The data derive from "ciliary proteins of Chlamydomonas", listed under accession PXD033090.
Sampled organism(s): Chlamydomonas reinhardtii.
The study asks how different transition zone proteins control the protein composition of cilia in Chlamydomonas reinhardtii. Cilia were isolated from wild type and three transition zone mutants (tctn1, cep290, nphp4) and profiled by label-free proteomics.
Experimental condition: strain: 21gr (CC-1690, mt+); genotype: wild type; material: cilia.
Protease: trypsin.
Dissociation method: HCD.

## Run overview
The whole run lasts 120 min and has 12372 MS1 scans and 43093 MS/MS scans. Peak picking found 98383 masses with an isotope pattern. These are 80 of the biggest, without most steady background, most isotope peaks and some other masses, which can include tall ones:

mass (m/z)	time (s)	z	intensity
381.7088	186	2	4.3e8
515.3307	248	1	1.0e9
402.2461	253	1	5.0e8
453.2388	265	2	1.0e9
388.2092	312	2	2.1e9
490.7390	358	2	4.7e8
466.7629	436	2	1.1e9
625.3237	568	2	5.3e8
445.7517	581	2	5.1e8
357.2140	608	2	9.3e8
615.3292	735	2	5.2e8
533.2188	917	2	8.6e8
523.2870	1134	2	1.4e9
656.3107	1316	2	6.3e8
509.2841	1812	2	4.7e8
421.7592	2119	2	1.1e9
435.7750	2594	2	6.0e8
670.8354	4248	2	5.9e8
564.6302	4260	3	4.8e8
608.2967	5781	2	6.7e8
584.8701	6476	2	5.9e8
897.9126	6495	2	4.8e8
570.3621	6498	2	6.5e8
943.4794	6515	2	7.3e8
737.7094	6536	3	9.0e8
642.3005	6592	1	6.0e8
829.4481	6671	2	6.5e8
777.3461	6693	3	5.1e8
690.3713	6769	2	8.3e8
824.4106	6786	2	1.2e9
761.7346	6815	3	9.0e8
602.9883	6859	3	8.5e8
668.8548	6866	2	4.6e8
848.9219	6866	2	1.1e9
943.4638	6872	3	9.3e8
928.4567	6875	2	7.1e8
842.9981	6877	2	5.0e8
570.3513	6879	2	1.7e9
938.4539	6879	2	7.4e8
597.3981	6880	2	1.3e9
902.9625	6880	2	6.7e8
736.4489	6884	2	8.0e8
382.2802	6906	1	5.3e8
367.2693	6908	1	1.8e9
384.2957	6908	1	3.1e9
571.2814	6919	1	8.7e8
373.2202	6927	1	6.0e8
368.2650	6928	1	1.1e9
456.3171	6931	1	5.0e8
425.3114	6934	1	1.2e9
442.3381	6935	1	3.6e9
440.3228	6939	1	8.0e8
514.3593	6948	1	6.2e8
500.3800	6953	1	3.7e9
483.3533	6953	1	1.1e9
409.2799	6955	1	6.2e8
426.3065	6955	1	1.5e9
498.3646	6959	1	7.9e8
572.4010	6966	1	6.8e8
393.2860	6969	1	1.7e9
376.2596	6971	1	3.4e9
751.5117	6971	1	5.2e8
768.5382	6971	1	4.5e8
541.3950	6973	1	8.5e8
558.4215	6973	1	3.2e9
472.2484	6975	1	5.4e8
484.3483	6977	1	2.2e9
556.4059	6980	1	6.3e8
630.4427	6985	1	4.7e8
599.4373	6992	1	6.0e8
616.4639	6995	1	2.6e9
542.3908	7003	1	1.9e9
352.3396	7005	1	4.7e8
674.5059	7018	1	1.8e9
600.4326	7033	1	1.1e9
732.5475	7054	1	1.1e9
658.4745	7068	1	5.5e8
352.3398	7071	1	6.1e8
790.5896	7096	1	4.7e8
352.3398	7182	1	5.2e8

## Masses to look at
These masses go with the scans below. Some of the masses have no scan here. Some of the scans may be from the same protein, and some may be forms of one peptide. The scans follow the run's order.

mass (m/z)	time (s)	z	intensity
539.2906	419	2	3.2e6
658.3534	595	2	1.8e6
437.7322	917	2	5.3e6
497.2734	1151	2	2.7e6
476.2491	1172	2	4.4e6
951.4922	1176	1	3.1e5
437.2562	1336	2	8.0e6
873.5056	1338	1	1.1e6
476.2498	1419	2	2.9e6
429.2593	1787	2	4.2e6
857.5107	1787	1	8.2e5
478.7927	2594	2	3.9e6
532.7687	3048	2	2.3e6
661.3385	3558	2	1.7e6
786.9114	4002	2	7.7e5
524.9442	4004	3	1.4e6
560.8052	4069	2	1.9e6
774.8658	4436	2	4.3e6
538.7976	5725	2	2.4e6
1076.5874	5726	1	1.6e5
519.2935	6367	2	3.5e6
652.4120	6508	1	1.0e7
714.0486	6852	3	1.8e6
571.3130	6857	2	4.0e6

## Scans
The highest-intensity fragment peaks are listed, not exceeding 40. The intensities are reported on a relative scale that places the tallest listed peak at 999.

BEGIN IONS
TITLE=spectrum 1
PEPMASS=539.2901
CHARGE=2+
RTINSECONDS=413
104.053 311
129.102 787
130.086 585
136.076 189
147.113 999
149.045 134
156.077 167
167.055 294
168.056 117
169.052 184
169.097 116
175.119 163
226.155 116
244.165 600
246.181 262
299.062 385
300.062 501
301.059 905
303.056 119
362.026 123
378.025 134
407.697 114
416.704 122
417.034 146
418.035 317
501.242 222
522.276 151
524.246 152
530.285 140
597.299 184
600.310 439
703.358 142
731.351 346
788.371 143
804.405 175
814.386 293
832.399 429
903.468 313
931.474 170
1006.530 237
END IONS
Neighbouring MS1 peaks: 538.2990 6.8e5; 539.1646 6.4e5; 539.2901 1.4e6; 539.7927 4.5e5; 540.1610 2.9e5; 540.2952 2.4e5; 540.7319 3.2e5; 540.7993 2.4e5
Likeliest peptide: RQSEVMTVK
Est. probability: 99%
Alternatives: none close
Peak identities: 104.053 immonium M; 129.102 y1-H2O; 130.086 y1-NH3; 147.113 y1; 246.181 y2; 407.697 b7-H2O++; 416.704 b7++; 501.242 b4; 530.285 parent-H2O++; 600.310 b5; 703.358 a6; 731.351 b6; 804.405 a7; 814.386 b7-H2O; 832.399 b7; 903.468 y8-H2O; 931.474 b8

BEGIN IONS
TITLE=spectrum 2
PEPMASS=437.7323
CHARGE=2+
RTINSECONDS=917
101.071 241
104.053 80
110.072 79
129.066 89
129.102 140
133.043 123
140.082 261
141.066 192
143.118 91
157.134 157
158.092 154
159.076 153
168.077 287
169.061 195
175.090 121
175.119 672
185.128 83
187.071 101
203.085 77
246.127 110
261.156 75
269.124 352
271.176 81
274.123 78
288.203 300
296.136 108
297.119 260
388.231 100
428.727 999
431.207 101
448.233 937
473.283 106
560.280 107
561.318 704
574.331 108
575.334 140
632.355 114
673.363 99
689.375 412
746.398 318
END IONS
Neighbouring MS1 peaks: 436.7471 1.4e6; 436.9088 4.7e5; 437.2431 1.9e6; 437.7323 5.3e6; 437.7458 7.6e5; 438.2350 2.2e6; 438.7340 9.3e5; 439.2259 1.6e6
Likeliest peptide: QGGALC[Carbamidomethyl]IR
Est. probability: 99%
Alternatives: none close
Peak identities: 101.071 a1; 129.066 GA internal; 133.043 immonium C(cam); 157.134 AL-CO internal; 158.092 a2; 168.077 b2-H2O; 169.061 b2-NH3; 175.119 y1; 185.128 AL internal; 246.127 LC[Carbamidomethyl]-CO internal; 271.176 y2-NH3; 274.123 LC[Carbamidomethyl] internal; 288.203 y2; 296.136 b4-H2O; 297.119 b4-NH3; 428.727 parent-H2O++; 431.207 y3-NH3; 448.233 y3; 561.318 y4; 632.355 y5; 689.375 y6; 746.398 y7

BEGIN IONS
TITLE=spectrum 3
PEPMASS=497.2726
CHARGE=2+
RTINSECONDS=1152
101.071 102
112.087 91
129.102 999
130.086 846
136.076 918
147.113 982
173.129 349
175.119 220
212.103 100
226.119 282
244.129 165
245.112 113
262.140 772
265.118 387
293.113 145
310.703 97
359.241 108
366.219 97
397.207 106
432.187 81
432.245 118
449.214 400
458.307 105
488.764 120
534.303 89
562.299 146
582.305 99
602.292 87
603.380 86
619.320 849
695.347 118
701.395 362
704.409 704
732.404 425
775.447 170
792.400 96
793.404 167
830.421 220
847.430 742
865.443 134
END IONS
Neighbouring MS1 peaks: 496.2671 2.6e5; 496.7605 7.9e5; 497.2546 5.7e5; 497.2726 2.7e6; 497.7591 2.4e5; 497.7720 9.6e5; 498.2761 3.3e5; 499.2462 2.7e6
Likeliest peptide: RYEIGLDK
Est. probability: 99%
Alternatives: none close
Peak identities: 112.087 immonium R-NH3; 129.102 y1-H2O; 130.086 y1-NH3; 136.076 immonium Y; 147.113 y1; 244.129 y2-H2O; 245.112 y2-NH3; 262.140 y2; 265.118 YE-CO internal; 293.113 YE internal; 432.187 b3-NH3; 432.245 y4; 449.214 b3; 488.764 parent-NH3++; 534.303 a4; 562.299 b4; 602.292 b5-NH3; 619.320 b5; 704.409 a6; 732.404 b6; 847.430 b7

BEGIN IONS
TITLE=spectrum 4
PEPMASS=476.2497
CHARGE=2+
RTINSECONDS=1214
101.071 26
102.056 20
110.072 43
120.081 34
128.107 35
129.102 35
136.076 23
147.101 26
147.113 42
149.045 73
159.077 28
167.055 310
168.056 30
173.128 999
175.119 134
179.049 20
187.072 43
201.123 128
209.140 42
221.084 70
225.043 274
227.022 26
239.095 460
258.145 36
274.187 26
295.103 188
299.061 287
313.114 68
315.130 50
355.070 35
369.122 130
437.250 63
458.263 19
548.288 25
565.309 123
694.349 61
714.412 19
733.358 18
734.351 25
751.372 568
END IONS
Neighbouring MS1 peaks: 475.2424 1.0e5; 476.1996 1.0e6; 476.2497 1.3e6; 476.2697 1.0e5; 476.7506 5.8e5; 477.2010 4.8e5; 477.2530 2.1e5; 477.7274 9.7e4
Likeliest peptide: SLGEQYVR
Est. probability: 99%
Alternatives: none close
Peak identities: 101.071 immonium Q; 102.056 immonium E; 136.076 immonium Y; 159.077 GE-CO internal; 173.128 a2; 175.119 y1; 187.072 GE internal; 201.123 b2; 258.145 b3; 274.187 y2; 315.130 GEQ internal; 437.250 y3; 548.288 y4-NH3; 565.309 y4; 694.349 y5; 733.358 y6-H2O; 734.351 y6-NH3; 751.372 y6

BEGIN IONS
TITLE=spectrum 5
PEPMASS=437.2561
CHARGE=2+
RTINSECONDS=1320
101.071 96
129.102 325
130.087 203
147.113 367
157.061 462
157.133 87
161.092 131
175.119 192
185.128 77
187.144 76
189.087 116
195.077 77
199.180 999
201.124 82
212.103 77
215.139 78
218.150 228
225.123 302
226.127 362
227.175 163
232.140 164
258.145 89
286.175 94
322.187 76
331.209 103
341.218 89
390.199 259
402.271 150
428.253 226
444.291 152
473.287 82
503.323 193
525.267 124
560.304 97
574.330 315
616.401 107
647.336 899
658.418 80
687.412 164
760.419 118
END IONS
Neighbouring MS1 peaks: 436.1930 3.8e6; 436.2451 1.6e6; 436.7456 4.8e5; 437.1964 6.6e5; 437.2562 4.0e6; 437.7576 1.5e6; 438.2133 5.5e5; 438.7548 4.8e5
Likeliest peptide: LISGLGGEK
Est. probability: 99%
Alternatives: none close
Peak identities: 129.102 y1-H2O; 130.087 y1-NH3; 147.113 y1; 199.180 a2; 201.124 IS internal; 227.175 b2; 258.145 y2-H2O; 390.199 y4; 428.253 parent-H2O++; 560.304 y6; 647.336 y7; 760.419 y8

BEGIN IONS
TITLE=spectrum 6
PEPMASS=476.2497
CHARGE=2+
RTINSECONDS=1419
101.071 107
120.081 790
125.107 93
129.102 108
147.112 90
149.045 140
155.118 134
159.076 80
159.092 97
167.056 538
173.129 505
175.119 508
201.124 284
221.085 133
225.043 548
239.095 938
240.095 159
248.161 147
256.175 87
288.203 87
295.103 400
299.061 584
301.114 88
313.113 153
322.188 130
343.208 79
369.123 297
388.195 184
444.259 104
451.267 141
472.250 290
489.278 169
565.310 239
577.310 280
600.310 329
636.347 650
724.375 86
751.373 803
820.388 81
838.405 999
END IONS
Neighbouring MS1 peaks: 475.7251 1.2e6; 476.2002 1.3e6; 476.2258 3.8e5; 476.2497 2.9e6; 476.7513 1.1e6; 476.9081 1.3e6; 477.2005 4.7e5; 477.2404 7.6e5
Likeliest peptide: LSDANYLR
Est. probability: 99%
Alternatives: none close
Peak identities: 173.129 a2; 175.119 y1; 201.124 b2; 288.203 y2; 301.114 DAN internal; 451.267 y3; 565.310 y4; 636.347 y5; 751.373 y6; 820.388 y7-H2O; 838.405 y7

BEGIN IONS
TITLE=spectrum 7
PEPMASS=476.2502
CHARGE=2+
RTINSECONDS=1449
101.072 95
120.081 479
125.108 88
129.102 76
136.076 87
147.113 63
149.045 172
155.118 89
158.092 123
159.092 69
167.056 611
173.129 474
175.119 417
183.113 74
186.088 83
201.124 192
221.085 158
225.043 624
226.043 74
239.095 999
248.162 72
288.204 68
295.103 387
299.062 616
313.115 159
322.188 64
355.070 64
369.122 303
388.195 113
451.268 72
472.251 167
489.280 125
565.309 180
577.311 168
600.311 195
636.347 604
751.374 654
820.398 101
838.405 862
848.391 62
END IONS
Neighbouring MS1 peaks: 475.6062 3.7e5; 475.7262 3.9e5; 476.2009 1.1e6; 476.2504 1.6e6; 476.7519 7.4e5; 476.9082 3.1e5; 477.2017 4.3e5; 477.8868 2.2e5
Same precursor as scan 6. Shared peaks include that scan's b2, y1, y2, y3, y4, y5, y6 and y7.
Likeliest peptide: LSDANYLR
Est. probability: 99%
Alternatives: none close
Peak identities: 136.076 immonium Y; 158.092 y1-NH3; 173.129 a2; 175.119 y1; 183.113 b2-H2O; 201.124 b2; 288.204 y2; 451.268 y3; 565.309 y4; 636.347 y5; 751.374 y6; 820.398 y7-H2O; 838.405 y7

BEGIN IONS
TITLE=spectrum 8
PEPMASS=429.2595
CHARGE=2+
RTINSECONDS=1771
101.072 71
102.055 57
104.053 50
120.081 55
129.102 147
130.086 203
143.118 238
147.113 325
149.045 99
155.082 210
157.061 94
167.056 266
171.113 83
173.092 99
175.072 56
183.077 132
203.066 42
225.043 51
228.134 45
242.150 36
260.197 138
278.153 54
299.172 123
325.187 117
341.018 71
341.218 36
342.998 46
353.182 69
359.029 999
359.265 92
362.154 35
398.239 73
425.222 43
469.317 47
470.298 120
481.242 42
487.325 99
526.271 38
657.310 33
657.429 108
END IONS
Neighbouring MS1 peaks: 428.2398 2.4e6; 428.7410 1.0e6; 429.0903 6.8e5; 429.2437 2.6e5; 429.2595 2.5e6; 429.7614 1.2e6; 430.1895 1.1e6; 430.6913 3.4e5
Likeliest peptide: EAGLQVIK
Est. probability: 99%
Alternatives: none close
Peak identities: 101.072 immonium Q; 102.055 a1; 129.102 y1-H2O; 130.086 y1-NH3; 147.113 y1; 173.092 a2; 183.077 b2-H2O; 242.150 AGL internal; 260.197 y2; 299.172 GLQ internal; 341.218 LQV internal; 353.182 b4-H2O; 359.265 y3; 398.239 GLQV internal; 469.317 y4-H2O; 470.298 y4-NH3; 481.242 b5-H2O; 487.325 y4; 657.429 y6

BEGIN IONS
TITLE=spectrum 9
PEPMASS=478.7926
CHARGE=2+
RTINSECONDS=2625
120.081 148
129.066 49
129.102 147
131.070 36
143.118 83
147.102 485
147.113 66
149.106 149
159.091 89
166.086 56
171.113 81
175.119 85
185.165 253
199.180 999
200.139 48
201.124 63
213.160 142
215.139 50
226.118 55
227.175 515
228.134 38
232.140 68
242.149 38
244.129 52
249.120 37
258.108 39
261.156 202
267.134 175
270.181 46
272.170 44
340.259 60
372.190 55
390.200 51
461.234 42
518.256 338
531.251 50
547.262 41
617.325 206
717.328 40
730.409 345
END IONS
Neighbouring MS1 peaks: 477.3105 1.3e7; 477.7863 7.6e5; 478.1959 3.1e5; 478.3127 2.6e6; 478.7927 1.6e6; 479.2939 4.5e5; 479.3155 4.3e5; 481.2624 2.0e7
Likeliest peptide: LILVGAENK
Est. probability: 99%
Alternatives: none close
Peak identities: 129.066 GA internal; 129.102 y1-H2O; 147.113 y1; 185.165 LV-CO internal; 199.180 a2; 213.160 LV internal; 227.175 b2; 228.134 VGA internal; 244.129 y2-NH3; 258.108 GAE internal; 261.156 y2; 270.181 LVG internal; 340.259 b3; 372.190 y3-H2O; 390.200 y3; 461.234 y4; 518.256 y5; 617.325 y6; 730.409 y7

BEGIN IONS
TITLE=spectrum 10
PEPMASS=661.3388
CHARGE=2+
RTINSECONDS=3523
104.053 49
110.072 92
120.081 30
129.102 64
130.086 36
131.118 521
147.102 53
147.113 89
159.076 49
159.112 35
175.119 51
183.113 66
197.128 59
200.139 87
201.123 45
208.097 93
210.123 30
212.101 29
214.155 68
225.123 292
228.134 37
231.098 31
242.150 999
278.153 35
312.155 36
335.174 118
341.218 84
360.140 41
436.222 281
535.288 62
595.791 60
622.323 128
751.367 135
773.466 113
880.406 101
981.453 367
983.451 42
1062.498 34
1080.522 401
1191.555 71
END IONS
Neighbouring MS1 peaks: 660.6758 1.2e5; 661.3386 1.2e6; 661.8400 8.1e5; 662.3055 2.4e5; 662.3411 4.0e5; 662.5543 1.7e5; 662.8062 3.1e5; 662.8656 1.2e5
Likeliest peptide: LQVTEESVTGMK
Est. probability: 99%
Alternatives: none close
Peak identities: 104.053 immonium M; 129.102 y1-H2O; 130.086 y1-NH3; 147.113 y1; 159.076 TG internal; 183.113 VT-H2O internal; 200.139 QV-CO internal; 201.123 VT internal; 214.155 a2; 225.123 b2-NH3; 228.134 QV internal; 231.098 TE internal; 242.150 b2; 278.153 y2; 335.174 y3; 341.218 b3; 360.140 TEE internal; 436.222 y4; 535.288 y5; 595.791 y11-H2O++; 622.323 y6; 751.367 y7; 880.406 y8; 981.453 y9; 1080.522 y10; 1191.555 y11-NH3

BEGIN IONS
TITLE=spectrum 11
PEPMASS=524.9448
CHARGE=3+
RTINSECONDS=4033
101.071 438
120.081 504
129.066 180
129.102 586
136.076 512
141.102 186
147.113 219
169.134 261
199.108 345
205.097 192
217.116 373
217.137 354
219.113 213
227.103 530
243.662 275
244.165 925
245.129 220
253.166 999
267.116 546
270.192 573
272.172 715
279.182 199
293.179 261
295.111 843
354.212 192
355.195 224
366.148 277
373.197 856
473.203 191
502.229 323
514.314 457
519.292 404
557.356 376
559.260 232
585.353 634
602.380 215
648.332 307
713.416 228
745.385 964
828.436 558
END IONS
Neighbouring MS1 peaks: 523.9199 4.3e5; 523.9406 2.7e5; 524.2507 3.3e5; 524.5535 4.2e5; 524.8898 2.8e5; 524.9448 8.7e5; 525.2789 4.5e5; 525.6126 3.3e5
Likeliest peptide: IRPFAQDPEFQPK
Est. probability: 99%
Alternatives: none close
Peak identities: 101.071 immonium Q; 120.081 immonium F; 129.102 y1-H2O; 147.113 y1; 199.108 PE-CO internal; 219.113 FA internal; 227.103 PE internal; 244.165 y2; 245.129 PF internal; 253.166 b2-NH3; 270.192 b2; 293.179 b5++; 354.212 y3-H2O; 355.195 y3-NH3; 373.197 y6++; 502.229 PEFQ internal; 514.314 b4; 519.292 y4; 557.356 a5; 585.353 b5; 648.332 y5; 745.385 y6; 828.436 b7

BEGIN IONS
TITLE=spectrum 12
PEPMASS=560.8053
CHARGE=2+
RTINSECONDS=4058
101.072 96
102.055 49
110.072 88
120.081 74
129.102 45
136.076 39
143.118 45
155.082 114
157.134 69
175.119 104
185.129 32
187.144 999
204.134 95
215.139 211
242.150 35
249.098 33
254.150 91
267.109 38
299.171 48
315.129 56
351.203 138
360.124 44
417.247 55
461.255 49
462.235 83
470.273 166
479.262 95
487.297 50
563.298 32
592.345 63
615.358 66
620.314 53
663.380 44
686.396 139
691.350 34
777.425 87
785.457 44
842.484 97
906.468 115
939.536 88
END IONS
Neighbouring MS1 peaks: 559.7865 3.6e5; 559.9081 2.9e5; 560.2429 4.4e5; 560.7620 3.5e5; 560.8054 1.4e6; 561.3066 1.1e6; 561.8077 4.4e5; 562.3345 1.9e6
Likeliest peptide: TLENAIQFGK
Est. probability: 99%
Alternatives: none close
Peak identities: 101.072 immonium Q; 102.055 immonium E; 120.081 immonium F; 129.102 y1-H2O; 157.134 AI-CO internal; 185.129 AI internal; 187.144 a2; 204.134 y2; 215.139 b2; 242.150 IQ internal; 299.171 NAI internal; 315.129 ENA internal; 351.203 y3; 462.235 y4-NH3; 479.262 y4; 592.345 y5; 663.380 y6; 777.425 y7; 906.468 y8

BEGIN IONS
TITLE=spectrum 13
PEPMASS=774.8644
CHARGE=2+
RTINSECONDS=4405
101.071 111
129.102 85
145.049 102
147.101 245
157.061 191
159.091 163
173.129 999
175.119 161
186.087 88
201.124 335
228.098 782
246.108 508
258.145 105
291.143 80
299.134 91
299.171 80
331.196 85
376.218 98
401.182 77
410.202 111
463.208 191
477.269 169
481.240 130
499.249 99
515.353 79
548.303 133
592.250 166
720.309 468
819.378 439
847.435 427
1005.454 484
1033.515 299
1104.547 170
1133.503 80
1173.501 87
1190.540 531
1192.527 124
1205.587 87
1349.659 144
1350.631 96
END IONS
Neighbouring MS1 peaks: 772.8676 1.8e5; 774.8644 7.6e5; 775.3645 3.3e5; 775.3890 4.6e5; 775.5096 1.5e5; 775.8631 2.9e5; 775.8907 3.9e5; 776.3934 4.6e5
Likeliest peptide: SSALGQWVQEC[Carbamidomethyl]QR
Est. probability: 99%
Alternatives: none close
Peak identities: 101.071 immonium Q; 157.061 b2-H2O; 159.091 immonium W; 175.119 y1; 186.087 GQ internal; 228.098 b3-H2O; 246.108 b3; 299.171 LGQ internal; 401.182 y6-H2O++; 463.208 y3; 592.250 y4; 720.309 y5; 819.378 y6; 1005.454 y7; 1173.501 y9-NH3; 1190.540 y9

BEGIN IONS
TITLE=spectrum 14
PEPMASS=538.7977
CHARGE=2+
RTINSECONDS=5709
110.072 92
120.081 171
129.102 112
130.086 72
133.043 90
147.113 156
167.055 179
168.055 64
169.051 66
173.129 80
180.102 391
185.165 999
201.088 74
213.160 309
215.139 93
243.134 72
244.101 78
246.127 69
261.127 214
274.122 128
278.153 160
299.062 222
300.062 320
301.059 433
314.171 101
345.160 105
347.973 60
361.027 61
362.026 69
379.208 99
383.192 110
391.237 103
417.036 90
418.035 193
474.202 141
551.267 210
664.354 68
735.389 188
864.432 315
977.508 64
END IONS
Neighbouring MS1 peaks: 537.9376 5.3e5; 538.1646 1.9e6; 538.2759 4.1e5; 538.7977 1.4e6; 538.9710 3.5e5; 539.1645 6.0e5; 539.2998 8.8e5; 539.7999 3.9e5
Likeliest peptide: VLEAIC[Carbamidomethyl]IMK
Est. probability: 99%
Alternatives: none close
Peak identities: 129.102 y1-H2O; 130.086 y1-NH3; 133.043 immonium C(cam); 147.113 y1; 185.165 a2; 201.088 EA internal; 213.160 b2; 215.139 LE-CO internal; 243.134 LE internal; 246.127 IC[Carbamidomethyl]-CO internal; 261.127 y2-NH3; 274.122 IC[Carbamidomethyl] internal; 278.153 y2; 314.171 LEA internal; 345.160 AIC[Carbamidomethyl] internal; 391.237 y3; 474.202 EAIC[Carbamidomethyl] internal; 551.267 y4; 664.354 y5; 735.389 y6; 864.432 y7; 977.508 y8

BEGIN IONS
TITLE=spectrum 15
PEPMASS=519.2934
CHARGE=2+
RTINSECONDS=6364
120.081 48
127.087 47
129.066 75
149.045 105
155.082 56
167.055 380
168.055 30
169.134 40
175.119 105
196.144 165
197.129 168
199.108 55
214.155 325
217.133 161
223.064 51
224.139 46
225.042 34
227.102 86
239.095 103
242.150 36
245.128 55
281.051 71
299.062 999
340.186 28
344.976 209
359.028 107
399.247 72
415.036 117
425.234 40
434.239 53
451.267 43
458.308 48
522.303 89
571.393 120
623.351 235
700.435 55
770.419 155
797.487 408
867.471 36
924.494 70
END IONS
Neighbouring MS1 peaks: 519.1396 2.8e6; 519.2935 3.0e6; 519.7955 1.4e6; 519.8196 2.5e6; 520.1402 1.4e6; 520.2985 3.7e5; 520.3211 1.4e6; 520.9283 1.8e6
Likeliest peptide: LGPFTALYR
Est. probability: 99%
Alternatives: none close
Peak identities: 120.081 immonium F; 175.119 y1; 425.234 y7-H2O++; 434.239 y7++; 451.267 y3; 522.303 y4; 623.351 y5; 770.419 y6; 867.471 y7; 924.494 y8

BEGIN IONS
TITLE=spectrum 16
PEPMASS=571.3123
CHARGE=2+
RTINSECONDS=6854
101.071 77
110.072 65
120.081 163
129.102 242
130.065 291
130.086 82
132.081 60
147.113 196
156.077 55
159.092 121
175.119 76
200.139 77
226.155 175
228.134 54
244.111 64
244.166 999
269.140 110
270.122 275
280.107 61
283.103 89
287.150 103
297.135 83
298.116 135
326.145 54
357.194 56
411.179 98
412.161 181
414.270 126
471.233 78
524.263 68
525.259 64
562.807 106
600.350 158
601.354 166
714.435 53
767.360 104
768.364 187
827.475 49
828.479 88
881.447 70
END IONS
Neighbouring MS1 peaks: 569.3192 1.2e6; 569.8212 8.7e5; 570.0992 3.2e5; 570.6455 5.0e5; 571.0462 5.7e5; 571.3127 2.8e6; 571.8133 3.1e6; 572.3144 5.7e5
Likeliest peptide: QWNIWGLPK
Est. probability: 99%
Alternatives: none close
Peak identities: 101.071 a1; 129.102 y1-H2O; 130.086 y1-NH3; 147.113 y1; 159.092 immonium W; 200.139 NI-CO internal; 226.155 y2-H2O; 228.134 NI internal; 244.166 y2; 287.150 a2; 297.135 b2-H2O; 298.116 b2-NH3; 357.194 IWG internal; 411.179 b3-H2O; 412.161 b3-NH3; 414.270 y4; 471.233 NIWG internal; 524.263 b4-H2O; 600.350 y5; 767.360 b6-H2O; 827.475 y7

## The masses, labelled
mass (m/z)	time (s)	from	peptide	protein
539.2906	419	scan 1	RQSEVMTVK	Dynein axonemal heavy chain 7 (A0A2K3E486)
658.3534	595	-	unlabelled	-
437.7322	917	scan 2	QGGALC[Carbamidomethyl]IR	Dynein axonemal heavy chain 7 (A0A2K3E486)
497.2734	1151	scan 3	RYEIGLDK	Dynein axonemal heavy chain 7 (A0A2K3E486)
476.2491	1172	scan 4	SLGEQYVR	Dynein axonemal heavy chain 7 (A0A2K3E486)
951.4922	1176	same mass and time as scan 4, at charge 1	SLGEQYVR	Dynein axonemal heavy chain 7 (A0A2K3E486)
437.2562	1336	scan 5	LISGLGGEK	Dynein axonemal heavy chain 7 (A0A2K3E486)
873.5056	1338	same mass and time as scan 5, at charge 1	LISGLGGEK	Dynein axonemal heavy chain 7 (A0A2K3E486)
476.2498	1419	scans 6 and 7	LSDANYLR	Dynein axonemal heavy chain 7 (A0A2K3E486)
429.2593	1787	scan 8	EAGLQVIK	Dynein axonemal heavy chain 7 (A0A2K3E486)
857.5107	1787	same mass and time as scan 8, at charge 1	EAGLQVIK	Dynein axonemal heavy chain 7 (A0A2K3E486)
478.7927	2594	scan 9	LILVGAENK	Dynein axonemal heavy chain 7 (A0A2K3E486)
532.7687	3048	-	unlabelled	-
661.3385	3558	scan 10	LQVTEESVTGMK	Dynein axonemal heavy chain 7 (A0A2K3E486)
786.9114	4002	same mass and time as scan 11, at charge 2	IRPFAQDPEFQPK	Dynein axonemal heavy chain 7 (A0A2K3E486)
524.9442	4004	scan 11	IRPFAQDPEFQPK	Dynein axonemal heavy chain 7 (A0A2K3E486)
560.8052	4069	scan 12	TLENAIQFGK	Dynein axonemal heavy chain 7 (A0A2K3E486)
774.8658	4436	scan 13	SSALGQWVQEC[Carbamidomethyl]QR	Dynein axonemal heavy chain 7 (A0A2K3E486)
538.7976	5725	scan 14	VLEAIC[Carbamidomethyl]IMK	Dynein axonemal heavy chain 7 (A0A2K3E486)
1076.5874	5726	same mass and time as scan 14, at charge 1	VLEAIC[Carbamidomethyl]IMK	Dynein axonemal heavy chain 7 (A0A2K3E486)
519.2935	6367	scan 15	LGPFTALYR	Dynein axonemal heavy chain 7 (A0A2K3E486)
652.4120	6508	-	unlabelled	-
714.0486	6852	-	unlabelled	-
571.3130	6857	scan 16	QWNIWGLPK	Dynein axonemal heavy chain 7 (A0A2K3E486)

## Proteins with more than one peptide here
- Scans 1, 2, 3, 4, 5, 6, 7, 8, 9, 10, 11, 12, 13, 14, 15 and 16: 15 peptides of Dynein axonemal heavy chain 7 (CHLRE_02g141606v5, A0A2K3E486). These scans cover residues 2704-2712, 2714-2733, 2834-2842, 2894-2906, 3004-3012, 3021-3028, 3043-3064, 3087-3095, 3132-3157, 3183-3190 and 3258-3266 of its 4152 residues.